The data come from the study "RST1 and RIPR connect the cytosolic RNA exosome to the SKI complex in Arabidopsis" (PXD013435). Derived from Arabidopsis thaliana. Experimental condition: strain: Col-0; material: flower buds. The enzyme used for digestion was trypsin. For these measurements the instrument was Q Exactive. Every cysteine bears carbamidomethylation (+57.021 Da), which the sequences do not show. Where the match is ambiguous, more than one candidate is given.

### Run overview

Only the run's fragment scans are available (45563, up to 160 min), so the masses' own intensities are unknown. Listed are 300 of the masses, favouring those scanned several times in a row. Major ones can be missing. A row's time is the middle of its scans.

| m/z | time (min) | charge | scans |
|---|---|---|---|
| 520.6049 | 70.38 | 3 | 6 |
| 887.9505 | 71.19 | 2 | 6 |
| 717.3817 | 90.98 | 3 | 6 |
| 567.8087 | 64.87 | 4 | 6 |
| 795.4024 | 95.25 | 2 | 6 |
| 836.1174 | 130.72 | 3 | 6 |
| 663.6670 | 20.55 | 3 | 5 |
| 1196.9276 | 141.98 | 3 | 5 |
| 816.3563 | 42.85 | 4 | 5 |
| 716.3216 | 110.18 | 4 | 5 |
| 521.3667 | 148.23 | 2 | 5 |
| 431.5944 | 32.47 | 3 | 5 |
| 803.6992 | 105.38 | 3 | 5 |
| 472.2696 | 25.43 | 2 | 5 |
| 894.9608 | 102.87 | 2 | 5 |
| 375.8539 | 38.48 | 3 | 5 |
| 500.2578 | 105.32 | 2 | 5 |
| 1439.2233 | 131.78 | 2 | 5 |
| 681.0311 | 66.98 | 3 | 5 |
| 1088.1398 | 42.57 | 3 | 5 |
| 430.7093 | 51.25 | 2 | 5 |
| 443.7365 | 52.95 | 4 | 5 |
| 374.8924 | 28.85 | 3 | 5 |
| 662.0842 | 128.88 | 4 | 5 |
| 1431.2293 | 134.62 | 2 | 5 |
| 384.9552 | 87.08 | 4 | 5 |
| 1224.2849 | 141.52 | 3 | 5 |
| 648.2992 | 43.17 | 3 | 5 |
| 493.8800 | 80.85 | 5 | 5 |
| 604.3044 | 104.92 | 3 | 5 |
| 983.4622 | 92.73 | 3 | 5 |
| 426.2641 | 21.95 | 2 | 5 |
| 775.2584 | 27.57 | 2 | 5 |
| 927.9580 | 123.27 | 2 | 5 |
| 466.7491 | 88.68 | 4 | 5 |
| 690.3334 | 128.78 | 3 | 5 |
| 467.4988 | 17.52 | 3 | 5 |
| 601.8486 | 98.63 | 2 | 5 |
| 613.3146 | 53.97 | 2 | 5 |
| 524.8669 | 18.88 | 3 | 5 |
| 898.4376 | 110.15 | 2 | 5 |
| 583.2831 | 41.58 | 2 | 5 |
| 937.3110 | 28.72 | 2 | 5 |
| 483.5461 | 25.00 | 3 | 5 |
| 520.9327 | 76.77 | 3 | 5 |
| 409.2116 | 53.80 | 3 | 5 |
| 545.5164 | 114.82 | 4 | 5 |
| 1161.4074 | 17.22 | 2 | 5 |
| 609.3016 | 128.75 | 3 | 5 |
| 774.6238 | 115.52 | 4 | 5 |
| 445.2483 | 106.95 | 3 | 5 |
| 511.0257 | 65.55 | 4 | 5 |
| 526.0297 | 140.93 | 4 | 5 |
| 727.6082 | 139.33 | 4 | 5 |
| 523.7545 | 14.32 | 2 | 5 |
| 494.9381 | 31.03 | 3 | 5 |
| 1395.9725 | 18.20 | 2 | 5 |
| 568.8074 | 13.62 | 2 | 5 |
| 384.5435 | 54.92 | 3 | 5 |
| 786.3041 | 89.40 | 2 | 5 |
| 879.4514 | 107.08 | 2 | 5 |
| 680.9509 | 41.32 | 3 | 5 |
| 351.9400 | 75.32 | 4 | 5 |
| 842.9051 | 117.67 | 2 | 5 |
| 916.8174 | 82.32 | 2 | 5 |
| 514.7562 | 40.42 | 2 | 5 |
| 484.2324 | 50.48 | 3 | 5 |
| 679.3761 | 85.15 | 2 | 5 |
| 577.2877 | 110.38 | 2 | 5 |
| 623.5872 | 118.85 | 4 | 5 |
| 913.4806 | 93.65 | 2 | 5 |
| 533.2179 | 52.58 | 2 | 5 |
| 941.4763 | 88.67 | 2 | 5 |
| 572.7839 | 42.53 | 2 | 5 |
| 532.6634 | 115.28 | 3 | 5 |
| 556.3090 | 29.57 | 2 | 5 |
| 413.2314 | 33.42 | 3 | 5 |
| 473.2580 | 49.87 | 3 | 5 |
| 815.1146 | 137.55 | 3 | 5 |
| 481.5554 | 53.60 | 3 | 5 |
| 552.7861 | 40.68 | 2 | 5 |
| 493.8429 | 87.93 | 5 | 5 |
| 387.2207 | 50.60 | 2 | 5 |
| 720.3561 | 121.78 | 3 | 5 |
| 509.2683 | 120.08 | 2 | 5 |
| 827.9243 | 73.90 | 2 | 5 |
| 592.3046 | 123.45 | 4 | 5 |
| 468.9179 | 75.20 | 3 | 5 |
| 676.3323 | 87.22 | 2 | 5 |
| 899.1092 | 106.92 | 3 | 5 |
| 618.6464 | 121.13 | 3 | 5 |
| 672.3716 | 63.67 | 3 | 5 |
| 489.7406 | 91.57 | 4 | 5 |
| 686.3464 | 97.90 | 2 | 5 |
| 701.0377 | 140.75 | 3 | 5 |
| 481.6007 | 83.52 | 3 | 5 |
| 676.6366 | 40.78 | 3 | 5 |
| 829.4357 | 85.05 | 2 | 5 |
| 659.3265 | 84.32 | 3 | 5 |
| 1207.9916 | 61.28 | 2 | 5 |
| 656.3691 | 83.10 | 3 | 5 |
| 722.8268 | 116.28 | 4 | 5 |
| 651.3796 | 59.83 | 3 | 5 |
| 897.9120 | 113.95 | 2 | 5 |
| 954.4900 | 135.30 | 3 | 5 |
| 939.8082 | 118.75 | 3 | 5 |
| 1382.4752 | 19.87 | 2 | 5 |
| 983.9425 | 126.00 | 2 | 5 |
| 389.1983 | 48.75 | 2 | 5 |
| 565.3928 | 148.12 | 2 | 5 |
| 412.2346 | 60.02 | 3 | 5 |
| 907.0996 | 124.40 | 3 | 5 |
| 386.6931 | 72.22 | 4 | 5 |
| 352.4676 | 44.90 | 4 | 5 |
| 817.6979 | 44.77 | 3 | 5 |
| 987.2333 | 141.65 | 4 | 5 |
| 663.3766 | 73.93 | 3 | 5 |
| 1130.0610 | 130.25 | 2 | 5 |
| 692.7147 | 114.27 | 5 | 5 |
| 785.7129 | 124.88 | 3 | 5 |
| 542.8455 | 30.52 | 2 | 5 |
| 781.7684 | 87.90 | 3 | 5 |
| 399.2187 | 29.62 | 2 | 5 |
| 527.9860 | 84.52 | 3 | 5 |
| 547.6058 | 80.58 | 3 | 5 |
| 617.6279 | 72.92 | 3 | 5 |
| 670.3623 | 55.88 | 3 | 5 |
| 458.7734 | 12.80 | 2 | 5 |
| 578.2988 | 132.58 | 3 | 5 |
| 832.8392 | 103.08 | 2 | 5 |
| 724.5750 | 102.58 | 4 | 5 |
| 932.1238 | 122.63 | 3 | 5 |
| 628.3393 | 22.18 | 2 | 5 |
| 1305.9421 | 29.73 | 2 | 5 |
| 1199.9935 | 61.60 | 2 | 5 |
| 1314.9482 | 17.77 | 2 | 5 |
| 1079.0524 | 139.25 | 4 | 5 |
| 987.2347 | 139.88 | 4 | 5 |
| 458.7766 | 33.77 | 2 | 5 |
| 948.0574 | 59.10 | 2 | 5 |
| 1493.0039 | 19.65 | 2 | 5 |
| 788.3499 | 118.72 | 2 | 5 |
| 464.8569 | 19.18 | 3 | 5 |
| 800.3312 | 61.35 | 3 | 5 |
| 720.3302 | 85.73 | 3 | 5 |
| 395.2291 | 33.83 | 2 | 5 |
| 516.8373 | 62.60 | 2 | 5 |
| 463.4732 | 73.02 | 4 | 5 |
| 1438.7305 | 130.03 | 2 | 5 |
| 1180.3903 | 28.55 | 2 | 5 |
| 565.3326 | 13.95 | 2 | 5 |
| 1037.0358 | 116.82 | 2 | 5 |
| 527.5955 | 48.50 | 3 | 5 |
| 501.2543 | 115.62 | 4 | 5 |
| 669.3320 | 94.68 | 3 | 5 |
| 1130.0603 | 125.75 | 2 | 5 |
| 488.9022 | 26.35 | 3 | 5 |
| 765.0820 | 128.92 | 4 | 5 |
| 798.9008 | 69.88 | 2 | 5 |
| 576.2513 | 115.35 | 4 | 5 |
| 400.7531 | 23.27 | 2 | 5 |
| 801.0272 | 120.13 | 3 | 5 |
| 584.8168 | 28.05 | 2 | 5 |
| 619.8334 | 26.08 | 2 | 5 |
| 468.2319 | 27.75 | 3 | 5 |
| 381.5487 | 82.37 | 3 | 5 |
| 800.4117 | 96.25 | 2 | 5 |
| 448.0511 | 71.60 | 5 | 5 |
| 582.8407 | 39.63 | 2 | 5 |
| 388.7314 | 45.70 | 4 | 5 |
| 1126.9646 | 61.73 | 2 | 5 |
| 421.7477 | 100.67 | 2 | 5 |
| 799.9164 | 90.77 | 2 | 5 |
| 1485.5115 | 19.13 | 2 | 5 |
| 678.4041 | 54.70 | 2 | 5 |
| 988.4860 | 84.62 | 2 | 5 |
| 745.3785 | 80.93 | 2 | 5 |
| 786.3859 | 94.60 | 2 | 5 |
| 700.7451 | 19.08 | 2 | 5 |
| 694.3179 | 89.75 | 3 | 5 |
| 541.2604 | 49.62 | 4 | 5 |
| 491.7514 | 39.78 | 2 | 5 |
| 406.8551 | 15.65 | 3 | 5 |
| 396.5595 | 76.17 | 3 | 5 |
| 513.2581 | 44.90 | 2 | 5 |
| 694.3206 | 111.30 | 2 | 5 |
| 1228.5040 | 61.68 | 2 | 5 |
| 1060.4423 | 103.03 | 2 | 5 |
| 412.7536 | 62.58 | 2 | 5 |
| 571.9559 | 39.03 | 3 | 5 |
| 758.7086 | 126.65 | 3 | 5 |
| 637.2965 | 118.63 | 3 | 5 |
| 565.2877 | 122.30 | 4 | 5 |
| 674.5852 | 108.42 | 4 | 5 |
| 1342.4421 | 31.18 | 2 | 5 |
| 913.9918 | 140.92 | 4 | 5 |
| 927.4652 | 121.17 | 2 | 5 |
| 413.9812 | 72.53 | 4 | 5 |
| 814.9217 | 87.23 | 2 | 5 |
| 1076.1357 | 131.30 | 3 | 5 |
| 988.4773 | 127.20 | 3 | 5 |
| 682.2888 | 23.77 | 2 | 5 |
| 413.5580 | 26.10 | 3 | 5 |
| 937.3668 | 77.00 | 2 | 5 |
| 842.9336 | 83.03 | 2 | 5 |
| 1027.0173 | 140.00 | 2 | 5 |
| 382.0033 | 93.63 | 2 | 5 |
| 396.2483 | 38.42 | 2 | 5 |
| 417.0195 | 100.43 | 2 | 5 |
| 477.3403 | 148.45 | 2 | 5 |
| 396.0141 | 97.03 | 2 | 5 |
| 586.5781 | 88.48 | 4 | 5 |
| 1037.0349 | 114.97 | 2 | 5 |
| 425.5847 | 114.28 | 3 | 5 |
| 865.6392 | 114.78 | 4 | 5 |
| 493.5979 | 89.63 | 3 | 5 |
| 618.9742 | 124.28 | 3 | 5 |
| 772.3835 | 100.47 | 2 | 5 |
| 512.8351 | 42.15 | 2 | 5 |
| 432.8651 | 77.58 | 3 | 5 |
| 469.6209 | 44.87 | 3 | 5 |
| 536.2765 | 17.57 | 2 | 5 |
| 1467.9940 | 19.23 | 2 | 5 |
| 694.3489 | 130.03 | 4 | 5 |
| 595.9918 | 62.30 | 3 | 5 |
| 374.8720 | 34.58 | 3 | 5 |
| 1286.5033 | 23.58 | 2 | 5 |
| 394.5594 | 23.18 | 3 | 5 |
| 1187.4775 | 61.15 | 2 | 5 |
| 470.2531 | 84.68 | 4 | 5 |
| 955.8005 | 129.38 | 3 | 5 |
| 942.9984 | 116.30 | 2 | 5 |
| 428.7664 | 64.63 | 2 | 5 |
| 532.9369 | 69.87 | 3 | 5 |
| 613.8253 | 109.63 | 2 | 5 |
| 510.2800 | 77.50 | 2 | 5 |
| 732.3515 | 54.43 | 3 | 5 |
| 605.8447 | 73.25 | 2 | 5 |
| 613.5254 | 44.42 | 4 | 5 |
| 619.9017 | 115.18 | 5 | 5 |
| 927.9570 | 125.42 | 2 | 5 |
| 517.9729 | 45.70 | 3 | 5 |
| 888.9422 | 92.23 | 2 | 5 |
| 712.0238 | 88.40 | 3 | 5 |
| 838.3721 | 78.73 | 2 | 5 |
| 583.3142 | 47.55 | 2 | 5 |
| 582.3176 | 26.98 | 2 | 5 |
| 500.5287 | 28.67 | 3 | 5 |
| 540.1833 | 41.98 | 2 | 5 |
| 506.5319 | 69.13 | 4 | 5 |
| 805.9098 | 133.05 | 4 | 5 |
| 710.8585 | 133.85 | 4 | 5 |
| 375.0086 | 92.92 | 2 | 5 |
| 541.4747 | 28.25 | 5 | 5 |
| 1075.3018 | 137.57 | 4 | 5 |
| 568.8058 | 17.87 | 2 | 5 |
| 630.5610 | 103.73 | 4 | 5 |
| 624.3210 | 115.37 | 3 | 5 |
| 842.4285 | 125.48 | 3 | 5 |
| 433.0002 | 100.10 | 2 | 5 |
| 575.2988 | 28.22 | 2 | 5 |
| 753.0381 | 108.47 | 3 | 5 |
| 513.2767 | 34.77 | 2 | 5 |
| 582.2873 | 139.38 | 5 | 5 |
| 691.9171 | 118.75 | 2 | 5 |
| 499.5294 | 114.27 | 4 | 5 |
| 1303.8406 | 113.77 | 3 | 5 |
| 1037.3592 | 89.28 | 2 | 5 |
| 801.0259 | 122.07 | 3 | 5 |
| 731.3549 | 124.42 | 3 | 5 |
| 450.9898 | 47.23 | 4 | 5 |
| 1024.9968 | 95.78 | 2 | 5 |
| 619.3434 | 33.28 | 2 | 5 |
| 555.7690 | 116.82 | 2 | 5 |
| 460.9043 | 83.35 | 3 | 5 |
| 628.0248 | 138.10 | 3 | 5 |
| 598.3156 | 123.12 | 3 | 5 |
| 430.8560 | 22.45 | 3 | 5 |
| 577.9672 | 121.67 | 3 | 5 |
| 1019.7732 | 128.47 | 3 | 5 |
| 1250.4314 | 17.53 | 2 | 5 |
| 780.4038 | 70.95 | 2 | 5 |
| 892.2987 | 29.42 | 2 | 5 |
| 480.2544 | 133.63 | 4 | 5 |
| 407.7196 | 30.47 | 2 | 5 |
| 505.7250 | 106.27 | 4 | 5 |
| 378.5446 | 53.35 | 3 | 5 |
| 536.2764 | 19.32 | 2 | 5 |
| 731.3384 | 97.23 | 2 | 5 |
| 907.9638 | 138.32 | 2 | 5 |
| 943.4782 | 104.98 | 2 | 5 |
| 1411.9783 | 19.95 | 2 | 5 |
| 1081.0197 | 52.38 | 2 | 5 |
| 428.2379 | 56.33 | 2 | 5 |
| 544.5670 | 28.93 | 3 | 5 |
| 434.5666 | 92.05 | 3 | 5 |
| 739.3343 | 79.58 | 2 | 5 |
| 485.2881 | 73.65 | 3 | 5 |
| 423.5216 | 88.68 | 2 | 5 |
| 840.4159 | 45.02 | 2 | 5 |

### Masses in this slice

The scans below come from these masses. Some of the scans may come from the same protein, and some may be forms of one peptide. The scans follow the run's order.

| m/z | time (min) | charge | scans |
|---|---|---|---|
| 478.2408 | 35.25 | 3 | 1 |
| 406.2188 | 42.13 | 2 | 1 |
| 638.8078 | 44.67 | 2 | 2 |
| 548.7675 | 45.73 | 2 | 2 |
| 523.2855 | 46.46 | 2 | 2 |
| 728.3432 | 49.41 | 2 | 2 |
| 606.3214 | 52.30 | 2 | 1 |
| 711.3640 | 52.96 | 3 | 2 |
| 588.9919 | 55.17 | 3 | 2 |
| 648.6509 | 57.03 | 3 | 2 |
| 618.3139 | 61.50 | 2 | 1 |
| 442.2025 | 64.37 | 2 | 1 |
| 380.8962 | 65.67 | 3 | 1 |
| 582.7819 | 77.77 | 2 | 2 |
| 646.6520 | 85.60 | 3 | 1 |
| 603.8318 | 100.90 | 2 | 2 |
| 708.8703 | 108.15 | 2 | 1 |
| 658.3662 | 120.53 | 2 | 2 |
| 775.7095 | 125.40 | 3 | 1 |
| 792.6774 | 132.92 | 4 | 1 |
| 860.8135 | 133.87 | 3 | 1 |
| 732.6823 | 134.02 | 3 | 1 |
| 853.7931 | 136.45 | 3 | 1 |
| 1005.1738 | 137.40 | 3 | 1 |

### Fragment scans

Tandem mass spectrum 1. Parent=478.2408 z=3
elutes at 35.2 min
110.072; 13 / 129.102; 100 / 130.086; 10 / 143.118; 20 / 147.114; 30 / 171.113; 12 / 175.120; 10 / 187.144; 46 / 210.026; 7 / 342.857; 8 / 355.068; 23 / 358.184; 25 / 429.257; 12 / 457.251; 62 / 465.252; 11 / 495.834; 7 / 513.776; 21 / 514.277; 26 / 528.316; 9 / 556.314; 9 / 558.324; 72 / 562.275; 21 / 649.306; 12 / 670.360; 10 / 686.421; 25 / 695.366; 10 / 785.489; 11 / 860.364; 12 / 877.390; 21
Top candidate: RSNVVNNSNLCR
Certainty: 0.99
Source protein: Dicer-like protein 4 (DCL4, P84634)
What each peak is: y1 = 175.12, y4 = 562.28, y5 = 649.31, y7 = 877.39, b3 = 358.18, b4 = 457.25, b5 = 556.31, b6 = 670.36, y7-17 = 860.36, a4 = 429.26

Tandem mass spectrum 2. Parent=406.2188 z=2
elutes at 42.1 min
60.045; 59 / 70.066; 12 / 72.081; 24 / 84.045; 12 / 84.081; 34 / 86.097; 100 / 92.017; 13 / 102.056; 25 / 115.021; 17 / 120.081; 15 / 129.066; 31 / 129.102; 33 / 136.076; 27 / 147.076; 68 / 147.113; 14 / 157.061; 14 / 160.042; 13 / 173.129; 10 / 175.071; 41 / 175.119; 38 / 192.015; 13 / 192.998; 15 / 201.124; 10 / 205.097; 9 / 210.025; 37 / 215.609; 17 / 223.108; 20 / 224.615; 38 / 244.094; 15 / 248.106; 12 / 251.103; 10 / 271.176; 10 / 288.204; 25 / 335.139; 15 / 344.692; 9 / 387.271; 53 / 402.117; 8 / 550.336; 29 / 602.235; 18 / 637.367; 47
Top candidate: SSSYVIR
Certainty: 0.90
Not ruled out: SSYSVLR 0.05
Source protein: Dicer-like protein 4 (DCL4, P84634)
What each peak is (first sequence): y1 = 175.12, y2 = 288.20, y3 = 387.27, y4 = 550.34, y5 = 637.37, b2 = 175.07, y2-17 = 271.18, b2-18 = 157.06, b3-18 = 244.09, a1 = 60.05, a2 = 147.08, internal SY-28 = 223.11, internal SY = 251.10, V immonium = 72.08, L/I immonium = 86.10, Y immonium = 136.08

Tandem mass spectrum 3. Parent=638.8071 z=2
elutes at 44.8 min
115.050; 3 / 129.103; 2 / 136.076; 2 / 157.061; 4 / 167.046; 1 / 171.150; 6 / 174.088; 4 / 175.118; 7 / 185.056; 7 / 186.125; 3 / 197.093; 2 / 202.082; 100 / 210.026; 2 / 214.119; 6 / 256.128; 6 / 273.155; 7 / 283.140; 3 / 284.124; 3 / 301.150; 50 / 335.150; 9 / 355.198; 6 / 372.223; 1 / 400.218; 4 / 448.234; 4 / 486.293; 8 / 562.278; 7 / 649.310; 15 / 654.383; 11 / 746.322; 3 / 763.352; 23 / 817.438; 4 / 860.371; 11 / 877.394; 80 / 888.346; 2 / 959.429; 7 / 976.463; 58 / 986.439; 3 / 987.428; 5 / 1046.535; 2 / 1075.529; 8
Against scan 1, the neutral mass is about 156.10 Da lighter. Recurring here: that scan's y1, y4, y5 and y7. Shifted by that mass: scan 1's b3 to 202.08 (b2 here), b4 to 301.15 (b3 here), b5 to 400.22 (b4 here).
Top candidate: SNVVNNSNLCR
Certainty: 0.99
Source protein: Dicer-like protein 4 (DCL4, P84634)
What each peak is: y1 = 175.12, y2 = 335.15, y3 = 448.23, y4 = 562.28, y5 = 649.31, y6 = 763.35, y7 = 877.39, y8 = 976.46, y9 = 1075.53, b2 = 202.08, b3 = 301.15, b4 = 400.22, y6-17 = 746.32, y7-17 = 860.37, y8-17 = 959.43, b2-17 = 185.06, b3-18 = 283.14, b3-17 = 284.12, a2 = 174.09, a3 = 273.16, a4 = 372.22, internal NV-28 = 186.13, internal NV = 214.12

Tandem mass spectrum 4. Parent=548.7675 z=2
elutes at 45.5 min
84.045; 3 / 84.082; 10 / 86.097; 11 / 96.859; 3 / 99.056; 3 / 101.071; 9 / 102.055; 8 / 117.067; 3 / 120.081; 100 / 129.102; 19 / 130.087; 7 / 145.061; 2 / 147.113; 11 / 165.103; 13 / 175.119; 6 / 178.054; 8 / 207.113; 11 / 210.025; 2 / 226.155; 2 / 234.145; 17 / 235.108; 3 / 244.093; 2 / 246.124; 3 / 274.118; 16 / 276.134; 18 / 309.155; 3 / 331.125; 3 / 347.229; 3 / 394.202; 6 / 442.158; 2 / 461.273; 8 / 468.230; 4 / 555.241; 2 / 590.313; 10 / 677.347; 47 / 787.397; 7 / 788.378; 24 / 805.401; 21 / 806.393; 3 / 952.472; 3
Top candidate: GSFQSENLSK
Certainty: 0.99
Source protein: Dicer-like protein 4 (DCL4, P84634)
What each peak is: y1 = 147.11, y2 = 234.15, y3 = 347.23, y4 = 461.27, y5 = 590.31, y6 = 677.35, y7 = 805.40, y8 = 952.47, b2 = 145.06, y1-18 = 129.10, y1-17 = 130.09, y7-18 = 787.40, y7-17 = 788.38, y7-18^2 = 394.20, y8-17^2 = 468.23, b3-18 = 274.12, a2 = 117.07, internal SF-28 = 207.11, internal SF = 235.11, internal EN = 244.09, internal FQ = 276.13, internal SEN = 331.13, E-18 immonium = 84.05, K-17 immonium = 84.08, L/I immonium = 86.10, Q immonium = 101.07, E immonium = 102.06, F immonium = 120.08

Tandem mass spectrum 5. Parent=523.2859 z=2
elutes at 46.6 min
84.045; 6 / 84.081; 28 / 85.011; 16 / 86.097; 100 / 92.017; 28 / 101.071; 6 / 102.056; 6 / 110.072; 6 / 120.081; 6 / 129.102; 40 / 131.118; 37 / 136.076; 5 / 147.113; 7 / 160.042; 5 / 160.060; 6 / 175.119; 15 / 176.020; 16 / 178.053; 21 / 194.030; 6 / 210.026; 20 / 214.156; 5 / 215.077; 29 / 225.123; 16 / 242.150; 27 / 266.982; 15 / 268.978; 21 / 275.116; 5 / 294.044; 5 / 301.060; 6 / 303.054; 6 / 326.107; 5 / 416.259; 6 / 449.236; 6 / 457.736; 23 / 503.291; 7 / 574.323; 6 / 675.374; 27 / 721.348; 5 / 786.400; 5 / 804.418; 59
Top candidate: LQETASLQR
Certainty: 0.99
Source protein: ABC transporter B family member 2 (ABCB2, Q8LPK2)
What each peak is: y1 = 175.12, y3 = 416.26, y4 = 503.29, y5 = 574.32, y6 = 675.37, y7 = 804.42, b2 = 242.15, y7-18 = 786.40, y8-18^2 = 457.74, b2-17 = 225.12, a2 = 214.16, E-18 immonium = 84.05, L/I immonium = 86.10, Q immonium = 101.07, E immonium = 102.06

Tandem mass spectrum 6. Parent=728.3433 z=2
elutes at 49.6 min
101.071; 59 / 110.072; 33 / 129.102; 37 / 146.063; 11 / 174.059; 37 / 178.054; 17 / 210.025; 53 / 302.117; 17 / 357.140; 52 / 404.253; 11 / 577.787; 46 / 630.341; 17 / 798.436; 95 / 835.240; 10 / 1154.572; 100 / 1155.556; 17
Top candidate: [Acetyl]-MQPSGDPAPEKEK
Certainty: 0.90
Source protein: ABC transporter B family member 2 (ABCB2, Q8LPK2)
What each peak is: y3 = 404.25, y5 = 630.34, y7 = 798.44, y11 = 1154.57, y11^2 = 577.79, b1 = 174.06, b2 = 302.12, y1-18 = 129.10, a1 = 146.06, internal PSGD = 357.14, Q immonium = 101.07

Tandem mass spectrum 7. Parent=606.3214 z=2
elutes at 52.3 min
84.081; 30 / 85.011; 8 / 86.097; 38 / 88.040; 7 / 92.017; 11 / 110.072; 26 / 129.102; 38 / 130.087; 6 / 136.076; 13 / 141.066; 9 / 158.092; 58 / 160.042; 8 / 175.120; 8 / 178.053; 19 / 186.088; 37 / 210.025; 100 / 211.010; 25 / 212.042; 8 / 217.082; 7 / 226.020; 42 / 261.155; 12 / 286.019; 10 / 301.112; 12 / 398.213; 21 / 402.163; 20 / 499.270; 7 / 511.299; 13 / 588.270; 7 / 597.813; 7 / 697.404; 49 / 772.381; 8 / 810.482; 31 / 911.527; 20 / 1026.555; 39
Top candidate: NADTISVLHGGK
Certainty: 0.99
Source protein: ABC transporter B family member 2 (ABCB2, Q8LPK2)
What each peak is: y3 = 261.16, y4 = 398.21, y5 = 511.30, y7 = 697.40, y8 = 810.48, y9 = 911.53, y10 = 1026.56, b2 = 186.09, b3 = 301.11, b4 = 402.16, y1-18 = 129.10, y1-17 = 130.09, a2 = 158.09, p-17^2 = 597.81, internal DT = 217.08, K-17 immonium = 84.08, L/I immonium = 86.10, D immonium = 88.04, H immonium = 110.07

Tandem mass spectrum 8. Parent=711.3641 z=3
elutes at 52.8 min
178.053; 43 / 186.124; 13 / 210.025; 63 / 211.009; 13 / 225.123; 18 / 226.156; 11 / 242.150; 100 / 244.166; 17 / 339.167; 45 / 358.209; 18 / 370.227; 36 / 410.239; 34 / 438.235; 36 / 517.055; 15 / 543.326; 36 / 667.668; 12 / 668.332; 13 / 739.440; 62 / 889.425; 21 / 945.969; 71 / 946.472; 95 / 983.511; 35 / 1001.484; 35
Top candidate: IQLNSDHNVQDEPVGKNPK
Certainty: 0.90
Source protein: Dicer-like protein 4 (DCL4, P84634)
What each peak is: y2 = 244.17, y3 = 358.21, y5 = 543.33, y7 = 739.44, y7^2 = 370.23, y9 = 983.51, y16^2 = 889.43, y17^2 = 945.97, b2 = 242.15, y2-18 = 226.16, y18-17^2 = 1001.48, b2-17 = 225.12, internal GK = 186.12, y17^2+i = 946.47

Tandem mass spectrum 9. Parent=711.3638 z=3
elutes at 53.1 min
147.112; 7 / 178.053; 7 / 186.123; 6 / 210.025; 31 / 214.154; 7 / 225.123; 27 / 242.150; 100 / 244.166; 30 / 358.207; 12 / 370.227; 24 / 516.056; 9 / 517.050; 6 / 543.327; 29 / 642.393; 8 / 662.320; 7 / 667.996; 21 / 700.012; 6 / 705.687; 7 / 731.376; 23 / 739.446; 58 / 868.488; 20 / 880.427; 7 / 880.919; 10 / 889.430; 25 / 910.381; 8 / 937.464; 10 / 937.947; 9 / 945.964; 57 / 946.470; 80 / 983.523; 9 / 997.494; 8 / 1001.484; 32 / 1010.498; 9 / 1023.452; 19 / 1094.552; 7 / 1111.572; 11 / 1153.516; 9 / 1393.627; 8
Same precursor as scan 8 and at about the same time. Recurring here: that scan's y2, y3, y5, y7, y7^2, y9, y16^2 and y17^2.
Top candidate: IQLNSDHNVQDEPVGKNPK
Certainty: 0.99
Source protein: Dicer-like protein 4 (DCL4, P84634)
What each peak is: y1 = 147.11, y2 = 244.17, y3 = 358.21, y5 = 543.33, y6 = 642.39, y7 = 739.45, y7^2 = 370.23, y8 = 868.49, y9 = 983.52, y10 = 1111.57, y13^2 = 731.38, y16^2 = 889.43, y17^2 = 945.96, b2 = 242.15, b12 = 1393.63, y10-17 = 1094.55, y16-18^2 = 880.43, y16-17^2 = 880.92, y17-17^2 = 937.46, y18-17^2 = 1001.48, b2-17 = 225.12, a2 = 214.15, p-17^3 = 705.69, internal GK = 186.12, y17^2+i = 946.47

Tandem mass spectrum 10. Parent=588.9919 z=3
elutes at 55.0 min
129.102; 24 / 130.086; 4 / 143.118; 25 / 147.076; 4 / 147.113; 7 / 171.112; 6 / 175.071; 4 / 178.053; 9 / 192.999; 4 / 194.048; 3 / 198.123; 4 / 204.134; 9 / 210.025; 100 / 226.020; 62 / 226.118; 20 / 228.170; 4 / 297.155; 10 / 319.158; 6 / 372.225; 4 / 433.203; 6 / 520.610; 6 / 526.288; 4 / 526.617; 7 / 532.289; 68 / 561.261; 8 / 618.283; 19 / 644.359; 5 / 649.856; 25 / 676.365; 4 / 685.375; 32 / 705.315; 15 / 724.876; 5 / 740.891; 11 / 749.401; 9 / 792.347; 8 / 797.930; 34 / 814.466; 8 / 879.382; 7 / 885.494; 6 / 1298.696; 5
Top candidate: GLPQAPSKTEDRLPQK
Certainty: 0.90
Source protein: Dicer-like protein 4 (DCL4, P84634)
What each peak is: y1 = 147.11, y3 = 372.23, y7 = 885.49, y11 = 1298.70, y11^2 = 649.86, y12^2 = 685.38, y13^2 = 749.40, y14^2 = 797.93, y14^3 = 532.29, b2 = 171.11, y1-18 = 129.10, y1-17 = 130.09, y12-18^2 = 676.37, y13-17^2 = 740.89, a2 = 143.12, internal PQA = 297.16

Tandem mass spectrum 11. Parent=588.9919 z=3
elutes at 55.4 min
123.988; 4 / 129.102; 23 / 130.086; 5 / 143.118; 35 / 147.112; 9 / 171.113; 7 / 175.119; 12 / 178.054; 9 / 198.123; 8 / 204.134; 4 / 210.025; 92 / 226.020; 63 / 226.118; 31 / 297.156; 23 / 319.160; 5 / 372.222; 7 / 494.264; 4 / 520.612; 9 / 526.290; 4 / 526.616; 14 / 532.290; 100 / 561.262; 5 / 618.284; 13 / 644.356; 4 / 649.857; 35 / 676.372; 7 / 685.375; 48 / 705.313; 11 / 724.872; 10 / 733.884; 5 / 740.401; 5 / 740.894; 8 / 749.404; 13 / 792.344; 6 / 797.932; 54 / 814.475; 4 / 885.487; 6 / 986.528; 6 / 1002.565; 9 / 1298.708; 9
Same precursor as scan 10 and at about the same time. Shared peaks include that scan's y3, y7, y11, y11^2, y12^2, y13^2, y14^2 and y14^3.
Top candidate: GLPQAPSKTEDRLPQK
Certainty: 0.99
Source protein: Dicer-like protein 4 (DCL4, P84634)
What each peak is: y1 = 147.11, y3 = 372.22, y7 = 885.49, y8 = 986.53, y11 = 1298.71, y11^2 = 649.86, y12^2 = 685.38, y13^2 = 749.40, y14^2 = 797.93, y14^3 = 532.29, b2 = 171.11, y1-18 = 129.10, y1-17 = 130.09, y12-18^2 = 676.37, y13-18^2 = 740.40, y13-17^2 = 740.89, a2 = 143.12, internal PQA = 297.16

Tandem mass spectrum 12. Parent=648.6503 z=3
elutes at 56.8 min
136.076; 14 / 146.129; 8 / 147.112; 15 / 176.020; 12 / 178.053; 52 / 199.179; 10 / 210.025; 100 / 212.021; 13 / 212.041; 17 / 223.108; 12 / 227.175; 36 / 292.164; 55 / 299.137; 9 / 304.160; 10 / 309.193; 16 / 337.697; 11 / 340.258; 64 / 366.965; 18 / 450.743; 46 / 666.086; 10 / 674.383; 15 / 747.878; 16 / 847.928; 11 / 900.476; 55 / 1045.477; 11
Top candidate: ANTYYKDSTPELKEER
Certainty: 0.90
Source protein: Cell cycle control crn (Crooked neck) protein-like (Q8GTX9)
What each peak is: y2 = 304.16, y5 = 674.38, y5^2 = 337.70, y7 = 900.48, y7^2 = 450.74, y12^2 = 747.88, Y immonium = 136.08

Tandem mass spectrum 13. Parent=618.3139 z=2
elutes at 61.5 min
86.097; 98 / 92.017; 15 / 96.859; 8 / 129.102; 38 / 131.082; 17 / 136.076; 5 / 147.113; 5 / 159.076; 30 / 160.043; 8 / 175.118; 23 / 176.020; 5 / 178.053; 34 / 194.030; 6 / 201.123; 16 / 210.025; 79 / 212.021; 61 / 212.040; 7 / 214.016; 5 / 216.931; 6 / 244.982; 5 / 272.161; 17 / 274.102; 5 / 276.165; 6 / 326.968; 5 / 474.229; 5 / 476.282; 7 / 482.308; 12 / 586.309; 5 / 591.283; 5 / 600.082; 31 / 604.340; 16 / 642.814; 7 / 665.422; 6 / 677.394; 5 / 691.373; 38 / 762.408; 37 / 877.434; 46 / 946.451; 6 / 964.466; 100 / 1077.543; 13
Top candidate: SALSDASQSTIR
Certainty: 0.99
Source protein: Dicer-like protein 4 (DCL4, P84634)
What each peak is: y1 = 175.12, y4 = 476.28, y5 = 604.34, y6 = 691.37, y7 = 762.41, y8 = 877.43, y9 = 964.47, y10 = 1077.54, b2 = 159.08, b3 = 272.16, y9-18 = 946.45, y9-17^2 = 474.23, a2 = 131.08, internal LS = 201.12, internal SDA = 274.10, L/I immonium = 86.10

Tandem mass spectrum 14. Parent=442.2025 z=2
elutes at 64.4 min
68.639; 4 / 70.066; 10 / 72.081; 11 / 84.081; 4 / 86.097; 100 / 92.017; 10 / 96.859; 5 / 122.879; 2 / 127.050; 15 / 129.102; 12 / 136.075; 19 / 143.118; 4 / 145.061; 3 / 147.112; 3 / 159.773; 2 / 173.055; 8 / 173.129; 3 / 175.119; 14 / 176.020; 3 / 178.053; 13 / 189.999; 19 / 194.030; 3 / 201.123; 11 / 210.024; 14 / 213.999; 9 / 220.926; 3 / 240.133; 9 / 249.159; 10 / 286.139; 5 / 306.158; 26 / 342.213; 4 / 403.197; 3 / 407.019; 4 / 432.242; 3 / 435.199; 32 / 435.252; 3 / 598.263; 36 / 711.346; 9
Top candidate: GDLYEMR
Certainty: 0.99
Source protein: Dicer-like protein 4 (DCL4, P84634)
What each peak is: y1 = 175.12, y2 = 306.16, y3 = 435.20, y4 = 598.26, y5 = 711.35, b2 = 173.06, b3 = 286.14, a2 = 145.06, L/I immonium = 86.10, Y immonium = 136.08

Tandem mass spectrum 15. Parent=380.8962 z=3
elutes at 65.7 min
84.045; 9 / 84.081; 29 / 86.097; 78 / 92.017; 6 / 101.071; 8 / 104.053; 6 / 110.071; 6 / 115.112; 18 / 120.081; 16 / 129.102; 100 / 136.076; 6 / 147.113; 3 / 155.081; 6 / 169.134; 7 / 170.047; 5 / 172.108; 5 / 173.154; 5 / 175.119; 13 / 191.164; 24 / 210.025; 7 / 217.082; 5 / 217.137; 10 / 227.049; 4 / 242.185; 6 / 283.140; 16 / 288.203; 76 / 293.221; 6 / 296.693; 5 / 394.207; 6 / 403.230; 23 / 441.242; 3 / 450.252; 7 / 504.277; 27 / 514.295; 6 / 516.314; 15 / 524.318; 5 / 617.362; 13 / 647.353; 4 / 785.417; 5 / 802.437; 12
Top candidate: LKPGQLTDLR
Certainty: 0.99
Source protein: Dicer-like protein 4 (DCL4, P84634)
What each peak is: y1 = 175.12, y2 = 288.20, y3 = 403.23, y4 = 504.28, y5 = 617.36, y7 = 802.44, y8^2 = 450.25, y9^2 = 514.30, b2 = 242.19, b5 = 524.32, y7-17 = 785.42, y8-18^2 = 441.24, internal PG = 155.08, internal TD = 217.08, internal PGQ = 283.14, Q-17 immonium = 84.05, K-17 immonium = 84.08, L/I immonium = 86.10, Q immonium = 101.07

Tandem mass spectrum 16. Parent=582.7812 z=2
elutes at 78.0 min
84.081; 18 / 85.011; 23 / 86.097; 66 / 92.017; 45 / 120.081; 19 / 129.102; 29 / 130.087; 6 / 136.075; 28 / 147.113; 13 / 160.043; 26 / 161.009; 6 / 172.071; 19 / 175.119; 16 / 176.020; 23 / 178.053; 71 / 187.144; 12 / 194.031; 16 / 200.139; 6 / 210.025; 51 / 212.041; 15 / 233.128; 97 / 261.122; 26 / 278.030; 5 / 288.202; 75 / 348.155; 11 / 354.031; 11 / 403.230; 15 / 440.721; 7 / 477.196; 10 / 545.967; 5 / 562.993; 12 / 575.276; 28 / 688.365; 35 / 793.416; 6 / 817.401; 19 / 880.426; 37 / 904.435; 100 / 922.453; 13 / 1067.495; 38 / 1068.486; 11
Top candidate: PYSEIGDDLR
Certainty: 0.99
Source protein: Dicer-like protein 4 (DCL4, P84634)
What each peak is: y1 = 175.12, y2 = 288.20, y3 = 403.23, y5 = 575.28, y6 = 688.37, y7 = 817.40, y8 = 904.44, y9 = 1067.50, b2 = 261.12, b3 = 348.16, b4 = 477.20, a2 = 233.13, L/I immonium = 86.10, Y immonium = 136.08

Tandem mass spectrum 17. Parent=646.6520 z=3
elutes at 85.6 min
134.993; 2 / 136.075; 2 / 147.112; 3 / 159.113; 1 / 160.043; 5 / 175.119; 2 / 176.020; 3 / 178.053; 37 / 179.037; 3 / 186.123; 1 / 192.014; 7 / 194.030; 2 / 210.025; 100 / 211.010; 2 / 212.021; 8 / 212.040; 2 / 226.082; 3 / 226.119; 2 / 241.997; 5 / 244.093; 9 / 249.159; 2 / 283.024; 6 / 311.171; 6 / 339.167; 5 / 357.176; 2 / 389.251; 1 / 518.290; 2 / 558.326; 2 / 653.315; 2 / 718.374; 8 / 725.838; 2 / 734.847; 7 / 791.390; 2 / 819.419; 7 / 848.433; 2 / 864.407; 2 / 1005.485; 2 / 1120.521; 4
Top candidate: ENILYGKDDATAEEITR
Certainty: 0.99
Source protein: ABC transporter B family member 2 (ABCB2, Q8LPK2)
What each peak is: y1 = 175.12, y3 = 389.25, y4 = 518.29, y6 = 718.37, y7 = 819.42, y9 = 1005.49, y10 = 1120.52, y12^2 = 653.32, y13^2 = 734.85, y14^2 = 791.39, b2 = 244.09, b3 = 357.18, y3-18^2 = 186.12, y13-18^2 = 725.84, b2-18 = 226.08, b3-18 = 339.17, Y immonium = 136.08

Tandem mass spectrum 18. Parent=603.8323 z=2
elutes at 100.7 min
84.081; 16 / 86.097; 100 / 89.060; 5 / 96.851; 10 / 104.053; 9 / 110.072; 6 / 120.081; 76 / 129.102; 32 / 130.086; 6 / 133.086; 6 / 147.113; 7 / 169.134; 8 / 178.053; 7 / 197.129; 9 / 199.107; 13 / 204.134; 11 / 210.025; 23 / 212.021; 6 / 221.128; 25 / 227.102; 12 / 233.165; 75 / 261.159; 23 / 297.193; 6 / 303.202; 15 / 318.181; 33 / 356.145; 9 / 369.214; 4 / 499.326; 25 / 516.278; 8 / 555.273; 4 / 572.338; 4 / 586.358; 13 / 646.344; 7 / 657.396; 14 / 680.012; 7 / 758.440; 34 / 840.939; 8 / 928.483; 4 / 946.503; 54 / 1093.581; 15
Top candidate: IFGMTASPVVGK
Certainty: 0.99
Source protein: Dicer-like protein 4 (DCL4, P84634)
What each peak is: y1 = 147.11, y2 = 204.13, y3 = 303.20, y5 = 499.33, y6 = 586.36, y7 = 657.40, y8 = 758.44, y10 = 946.50, y11 = 1093.58, b2 = 261.16, b3 = 318.18, y1-18 = 129.10, y1-17 = 130.09, y10-18 = 928.48, a2 = 233.17, internal PV-28 = 169.13, internal PV = 197.13, K-17 immonium = 84.08, L/I immonium = 86.10, M immonium = 104.05, F immonium = 120.08

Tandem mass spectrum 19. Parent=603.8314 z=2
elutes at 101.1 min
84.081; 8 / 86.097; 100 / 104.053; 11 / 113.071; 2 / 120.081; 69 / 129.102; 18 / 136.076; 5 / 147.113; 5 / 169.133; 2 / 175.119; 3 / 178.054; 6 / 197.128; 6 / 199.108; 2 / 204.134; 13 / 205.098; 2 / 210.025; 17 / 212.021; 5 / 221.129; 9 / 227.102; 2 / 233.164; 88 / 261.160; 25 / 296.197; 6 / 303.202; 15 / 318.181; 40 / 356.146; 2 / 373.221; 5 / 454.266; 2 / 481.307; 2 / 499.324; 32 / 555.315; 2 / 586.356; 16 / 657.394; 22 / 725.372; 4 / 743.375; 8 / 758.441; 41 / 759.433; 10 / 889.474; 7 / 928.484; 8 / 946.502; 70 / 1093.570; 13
The same precursor as scan 18 and at about the same time. The peaks in common include that scan's y2, y3, y5, y6, y7, y8, y10 and y11.
Top candidate: IFGMTASPVVGK
Certainty: 0.99
Source protein: Dicer-like protein 4 (DCL4, P84634)
What each peak is: y1 = 147.11, y2 = 204.13, y3 = 303.20, y5 = 499.32, y6 = 586.36, y7 = 657.39, y8 = 758.44, y9 = 889.47, y10 = 946.50, y11 = 1093.57, b2 = 261.16, b3 = 318.18, y1-18 = 129.10, y10-18 = 928.48, a2 = 233.16, internal PV-28 = 169.13, internal PV = 197.13, internal FG = 205.10, internal PVV = 296.20, K-17 immonium = 84.08, L/I immonium = 86.10, M immonium = 104.05, F immonium = 120.08

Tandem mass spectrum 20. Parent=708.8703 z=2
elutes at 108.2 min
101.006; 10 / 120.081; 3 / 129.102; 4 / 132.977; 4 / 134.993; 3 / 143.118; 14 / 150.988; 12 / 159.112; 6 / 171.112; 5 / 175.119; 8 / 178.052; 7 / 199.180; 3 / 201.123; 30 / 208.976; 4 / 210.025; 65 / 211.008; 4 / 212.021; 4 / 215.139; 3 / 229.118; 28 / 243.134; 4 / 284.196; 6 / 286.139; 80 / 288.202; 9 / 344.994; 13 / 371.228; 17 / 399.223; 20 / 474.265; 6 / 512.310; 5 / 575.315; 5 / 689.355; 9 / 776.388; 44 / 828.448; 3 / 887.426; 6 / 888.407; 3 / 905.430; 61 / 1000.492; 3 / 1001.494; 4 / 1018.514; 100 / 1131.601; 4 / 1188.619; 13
Top candidate: DLGILESNTGEIR
Certainty: 0.99
Source protein: Dicer-like protein 4 (DCL4, P84634)
What each peak is: y1 = 175.12, y2 = 288.20, y4 = 474.27, y5 = 575.32, y6 = 689.36, y7 = 776.39, y8 = 905.43, y9 = 1018.51, y10 = 1131.60, y11 = 1188.62, b2 = 229.12, b3 = 286.14, b4 = 399.22, b5 = 512.31, b10 = 1000.49, y8-18 = 887.43, y8-17 = 888.41, y9-17 = 1001.49, a2 = 201.12, a4 = 371.23, internal LG-28 = 143.12, internal LG = 171.11, internal LE-28 = 215.14, internal LE = 243.13, internal LGI = 284.20

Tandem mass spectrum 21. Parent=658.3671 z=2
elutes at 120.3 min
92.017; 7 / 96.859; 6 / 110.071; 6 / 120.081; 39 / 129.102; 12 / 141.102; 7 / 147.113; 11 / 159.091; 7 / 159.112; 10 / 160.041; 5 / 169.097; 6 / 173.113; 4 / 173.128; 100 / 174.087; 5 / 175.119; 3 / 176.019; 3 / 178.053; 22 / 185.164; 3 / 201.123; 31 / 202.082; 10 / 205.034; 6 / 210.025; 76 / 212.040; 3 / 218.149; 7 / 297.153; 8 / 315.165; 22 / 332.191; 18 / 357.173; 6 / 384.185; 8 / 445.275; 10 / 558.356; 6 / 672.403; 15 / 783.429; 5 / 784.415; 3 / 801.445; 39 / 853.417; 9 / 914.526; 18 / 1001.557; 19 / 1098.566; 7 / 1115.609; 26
Top candidate: SINSLENLLNAK
Certainty: 0.99
Source protein: Dicer-like protein 4 (DCL4, P84634)
What each peak is: y1 = 147.11, y2 = 218.15, y3 = 332.19, y4 = 445.28, y5 = 558.36, y6 = 672.40, y7 = 801.45, y8 = 914.53, y9 = 1001.56, y10 = 1115.61, b2 = 201.12, b3 = 315.17, b10 = 1098.57, y1-18 = 129.10, y7-18 = 783.43, y7-17 = 784.42, b3-18 = 297.15, b4-18 = 384.19, a2 = 173.13, internal NS-28 = 174.09, internal NS = 202.08, internal LEN = 357.17

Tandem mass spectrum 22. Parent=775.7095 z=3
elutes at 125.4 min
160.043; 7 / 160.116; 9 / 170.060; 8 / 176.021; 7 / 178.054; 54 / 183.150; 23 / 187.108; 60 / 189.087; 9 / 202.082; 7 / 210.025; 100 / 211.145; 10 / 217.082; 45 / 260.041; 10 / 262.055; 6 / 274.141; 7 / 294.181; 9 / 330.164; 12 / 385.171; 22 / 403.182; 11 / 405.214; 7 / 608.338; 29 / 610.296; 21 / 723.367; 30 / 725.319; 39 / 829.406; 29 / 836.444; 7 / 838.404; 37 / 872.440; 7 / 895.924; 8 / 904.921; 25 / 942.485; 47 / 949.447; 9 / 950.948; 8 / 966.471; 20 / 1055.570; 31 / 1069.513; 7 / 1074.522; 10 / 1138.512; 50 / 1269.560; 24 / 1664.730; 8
Top candidate: KSAENLGELLMGDQIDNSAYR via the M+1 peak
Certainty: 0.90
Source protein: Transmembrane 9 superfamily member 12 (TMN12, F4JRE0)
What each peak is: y5 = 610.30, y6 = 725.32, y7 = 838.40, y8 = 966.47, y10 = 1138.51, y11 = 1269.56, b8 = 829.41, b9 = 942.49, b10 = 1055.57, y8-17 = 949.45

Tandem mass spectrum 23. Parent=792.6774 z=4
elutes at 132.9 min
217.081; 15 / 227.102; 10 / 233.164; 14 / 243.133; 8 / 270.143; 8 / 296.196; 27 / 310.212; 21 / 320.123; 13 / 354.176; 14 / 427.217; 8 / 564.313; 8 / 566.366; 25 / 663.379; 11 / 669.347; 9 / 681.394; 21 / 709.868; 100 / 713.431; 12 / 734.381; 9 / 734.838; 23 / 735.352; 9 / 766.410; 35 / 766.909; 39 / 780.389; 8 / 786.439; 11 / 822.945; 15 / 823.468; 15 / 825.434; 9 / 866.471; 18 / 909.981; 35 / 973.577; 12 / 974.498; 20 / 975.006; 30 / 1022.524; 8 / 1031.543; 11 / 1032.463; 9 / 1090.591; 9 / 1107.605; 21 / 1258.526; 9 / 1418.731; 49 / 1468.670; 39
Top candidate: ITLPANAPISEIESSLLPSTEAAKKDACLK
Certainty: 0.90
Source protein: Dicer-like protein 4 (DCL4, P84634)
What each peak is: y6 = 734.38, y13 = 1418.73, y13^2 = 709.87, y14^2 = 766.41, y15^2 = 822.95, y16^2 = 866.47, y17^2 = 909.98, y18^2 = 974.50, b7 = 681.39, b11 = 1107.61, y19-17^2 = 1022.52, b3-18 = 310.21, b7-18 = 663.38, b11-17 = 1090.59, internal SE = 217.08, internal EI = 243.13, internal PANA = 354.18, internal PISE = 427.22, internal PANAPI = 564.31, internal PISEIE = 669.35, y14^2+i = 766.91, y18^2+i = 975.01

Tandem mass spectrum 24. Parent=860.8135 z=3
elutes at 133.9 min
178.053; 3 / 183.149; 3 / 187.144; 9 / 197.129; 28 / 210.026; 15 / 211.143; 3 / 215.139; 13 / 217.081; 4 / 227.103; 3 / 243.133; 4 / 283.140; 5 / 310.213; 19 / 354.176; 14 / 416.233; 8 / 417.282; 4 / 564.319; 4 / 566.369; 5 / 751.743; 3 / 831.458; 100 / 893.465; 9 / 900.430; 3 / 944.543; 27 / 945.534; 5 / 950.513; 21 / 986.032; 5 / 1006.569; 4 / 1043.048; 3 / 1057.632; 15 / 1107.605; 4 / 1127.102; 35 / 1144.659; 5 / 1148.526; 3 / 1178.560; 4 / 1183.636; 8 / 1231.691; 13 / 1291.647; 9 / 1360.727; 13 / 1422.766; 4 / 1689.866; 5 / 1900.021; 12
Compared with scan 23, this peptide measures about 587.26 Da lighter. Recurring here: scan 23's b11. Moved by the same mass, divided by the ion's charge: scan 23's y13 to 831.46 (y8 here), y13^2 to 416.23 (y8^2 here).
Top candidate: ITLPANAPISEIESSLLPSTEAAKK
Certainty: 0.99
Source protein: Dicer-like protein 4 (DCL4, P84634)
What each peak is: y4 = 417.28, y8 = 831.46, y8^2 = 416.23, y9 = 944.54, y10 = 1057.63, y11 = 1144.66, y12 = 1231.69, y13 = 1360.73, y16 = 1689.87, y18 = 1900.02, y18^2 = 950.51, y19^2 = 986.03, y20^2 = 1043.05, y22^2 = 1127.10, y23^2 = 1183.64, b2 = 215.14, b11 = 1107.61, y11-17^2 = 564.32, y17-17^2 = 893.47, b2-18 = 197.13, b3-18 = 310.21, a2 = 187.14, internal LP-28 = 183.15, internal LP = 211.14, internal SE = 217.08, internal EI = 243.13, internal PAN = 283.14, internal PANA = 354.18

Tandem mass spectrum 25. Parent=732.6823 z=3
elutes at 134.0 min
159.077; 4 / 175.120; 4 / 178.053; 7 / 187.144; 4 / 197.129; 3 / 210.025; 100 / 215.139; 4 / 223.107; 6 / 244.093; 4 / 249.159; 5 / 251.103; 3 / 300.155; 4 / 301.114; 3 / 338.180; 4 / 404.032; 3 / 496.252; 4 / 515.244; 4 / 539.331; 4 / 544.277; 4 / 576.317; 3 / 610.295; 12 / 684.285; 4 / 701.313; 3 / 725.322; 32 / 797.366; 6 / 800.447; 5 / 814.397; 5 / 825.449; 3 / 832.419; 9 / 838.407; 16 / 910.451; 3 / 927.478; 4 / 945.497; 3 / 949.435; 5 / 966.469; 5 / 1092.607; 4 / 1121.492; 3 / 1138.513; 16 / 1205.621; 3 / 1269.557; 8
Top candidate: SAENLGELLMGDQIDNSAYR
Certainty: 0.99
Source protein: Transmembrane 9 superfamily member 12 (TMN12, F4JRE0)
What each peak is: y1 = 175.12, y2 = 338.18, y4 = 496.25, y5 = 610.30, y6 = 725.32, y7 = 838.41, y8 = 966.47, y10 = 1138.51, y11 = 1269.56, b2 = 159.08, b5 = 515.24, b7 = 701.31, b8 = 814.40, b9 = 927.48, y8-17 = 949.44, y10-17 = 1121.49, b7-17 = 684.29, b8-17 = 797.37, b9-17 = 910.45, internal EN = 244.09, internal LGE = 300.16, internal GDQ = 301.11

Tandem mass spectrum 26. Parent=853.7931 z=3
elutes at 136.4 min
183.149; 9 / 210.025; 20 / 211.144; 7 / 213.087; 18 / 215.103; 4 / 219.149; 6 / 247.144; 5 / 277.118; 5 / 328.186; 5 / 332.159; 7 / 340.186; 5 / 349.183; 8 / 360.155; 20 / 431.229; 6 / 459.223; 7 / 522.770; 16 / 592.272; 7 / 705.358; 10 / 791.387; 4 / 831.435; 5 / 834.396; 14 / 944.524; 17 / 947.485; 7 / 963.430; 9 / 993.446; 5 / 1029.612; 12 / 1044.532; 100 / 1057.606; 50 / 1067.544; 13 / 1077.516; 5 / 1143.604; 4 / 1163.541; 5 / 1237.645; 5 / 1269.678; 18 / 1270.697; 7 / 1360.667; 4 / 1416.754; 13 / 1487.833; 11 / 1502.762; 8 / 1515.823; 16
Top candidate: VLFERGELIPDFVPLELQDSSR
Certainty: 0.90
Source protein: Dicer-like protein 4 (DCL4, P84634)
What each peak is: y3 = 349.18, y5 = 592.27, y6 = 705.36, y7 = 834.40, y8 = 947.49, y9 = 1044.53, y9^2 = 522.77, y10 = 1143.60, y13 = 1502.76, b7 = 831.44, b8 = 944.52, b9 = 1057.61, b11 = 1269.68, b12 = 1416.75, b13 = 1515.82, y3-17 = 332.16, a9 = 1029.61, a13 = 1487.83, internal IP-28 = 183.15, internal IP = 211.14, internal PD = 213.09, internal FV-28 = 219.15, internal FV = 247.14, internal FE = 277.12, internal PLE = 340.19, internal PDF = 360.16, internal PDFV = 459.22

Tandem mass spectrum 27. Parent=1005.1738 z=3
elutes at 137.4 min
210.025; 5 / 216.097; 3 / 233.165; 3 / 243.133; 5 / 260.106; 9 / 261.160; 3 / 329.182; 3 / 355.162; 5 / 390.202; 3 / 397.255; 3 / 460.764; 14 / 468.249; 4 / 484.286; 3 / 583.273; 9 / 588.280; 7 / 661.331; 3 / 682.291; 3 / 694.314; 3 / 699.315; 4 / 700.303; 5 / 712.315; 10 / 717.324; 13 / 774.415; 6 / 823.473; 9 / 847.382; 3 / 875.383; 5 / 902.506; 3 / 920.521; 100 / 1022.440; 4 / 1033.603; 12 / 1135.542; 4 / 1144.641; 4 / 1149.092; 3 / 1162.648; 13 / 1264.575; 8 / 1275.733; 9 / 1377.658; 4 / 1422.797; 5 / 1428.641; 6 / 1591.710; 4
Top candidate: MQTNLEPQELDEYFIEIPPELSHLK
Certainty: 0.90
Source protein: Dicer-like protein 4 (DCL4, P84634)
What each peak is: y3 = 397.26, y4 = 484.29, y7 = 823.47, y8 = 920.52, y8^2 = 460.76, y9 = 1033.60, y10 = 1162.65, y11 = 1275.73, y12 = 1422.80, y19^2 = 1149.09, b2 = 260.11, b5 = 588.28, b6 = 717.32, b12 = 1428.64, b13 = 1591.71, b23^2 = 1377.66, y8-18 = 902.51, y10-18 = 1144.64, b6-18 = 699.32, b6-17 = 700.30, internal TN = 216.10, internal FI-28 = 233.17, internal LE = 243.13, internal FI = 261.16, internal TNL = 329.18, internal EPQ = 355.16, internal FIE = 390.20, internal LEPQ = 468.25, internal PQELD = 583.27, internal PPELSH = 661.33, internal PQELDE = 712.32

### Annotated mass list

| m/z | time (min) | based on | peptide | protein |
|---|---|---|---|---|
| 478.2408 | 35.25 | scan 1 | RSNVVNNSNLCR | DCL4 |
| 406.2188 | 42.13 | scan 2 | SSSYVIR | DCL4 |
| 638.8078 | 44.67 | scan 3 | SNVVNNSNLCR | DCL4 |
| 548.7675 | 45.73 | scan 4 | GSFQSENLSK | DCL4 |
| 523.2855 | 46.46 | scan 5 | LQETASLQR | ABCB2 |
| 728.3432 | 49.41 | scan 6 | [Acetyl]-MQPSGDPAPEKEK | ABCB2 |
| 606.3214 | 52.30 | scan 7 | NADTISVLHGGK | ABCB2 |
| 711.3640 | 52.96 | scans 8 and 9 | IQLNSDHNVQDEPVGKNPK | DCL4 |
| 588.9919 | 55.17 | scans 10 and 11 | GLPQAPSKTEDRLPQK | DCL4 |
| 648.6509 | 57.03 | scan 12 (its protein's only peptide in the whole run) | ANTYYKDSTPELKEER | Cell cycle control crn (Crooked neck) protein-like (Q8GTX9) (rests on one peptide) |
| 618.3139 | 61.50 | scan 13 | SALSDASQSTIR | DCL4 |
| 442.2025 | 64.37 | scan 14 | GDLYEMR | DCL4 |
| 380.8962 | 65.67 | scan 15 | LKPGQLTDLR | DCL4 |
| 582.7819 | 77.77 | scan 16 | PYSEIGDDLR | DCL4 |
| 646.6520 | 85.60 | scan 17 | ENILYGKDDATAEEITR | ABCB2 |
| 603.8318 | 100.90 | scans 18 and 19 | IFGMTASPVVGK | DCL4 |
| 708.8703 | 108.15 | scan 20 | DLGILESNTGEIR | DCL4 |
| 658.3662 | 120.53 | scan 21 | SINSLENLLNAK | DCL4 |
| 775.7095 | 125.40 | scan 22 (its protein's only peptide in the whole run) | KSAENLGELLMGDQIDNSAYR via the M+1 peak | TMN12 (rests on one peptide) |
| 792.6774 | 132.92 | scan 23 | ITLPANAPISEIESSLLPSTEAAKKDACLK | DCL4 |
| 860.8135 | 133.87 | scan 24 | ITLPANAPISEIESSLLPSTEAAKK | DCL4 |
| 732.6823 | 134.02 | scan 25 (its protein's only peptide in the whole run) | SAENLGELLMGDQIDNSAYR | TMN12 (rests on one peptide) |
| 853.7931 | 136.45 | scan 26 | VLFERGELIPDFVPLELQDSSR | DCL4 |
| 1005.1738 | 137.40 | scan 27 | MQTNLEPQELDEYFIEIPPELSHLK | DCL4 |

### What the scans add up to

- Scans 1, 2, 3, 4, 8, 9, 10, 11, 13, 14, 15, 16, 18, 19, 20, 21, 23, 24, 26 and 27: 17 peptides of Dicer-like protein 4 (DCL4, P84634). These scans cover residues 63-72, 282-315, 341-352, 412-430, 694-723, 768-774, 868-889, 1029-1053, 1153-1164, 1210-1222, 1352-1361, 1586-1592 and 1594-1609 of its 1702 residues.
- Scans 5, 6, 7 and 17: 4 peptides of ABC transporter B family member 2 (ABCB2, Q8LPK2). These scans cover residues 41-53, 495-511, 638-646 and 1232-1243 of its 1273 residues.
- Scans 22 and 25: 2 peptides of Transmembrane 9 superfamily member 12 (TMN12, F4JRE0). These scans cover residues 69-89 of its 652 residues.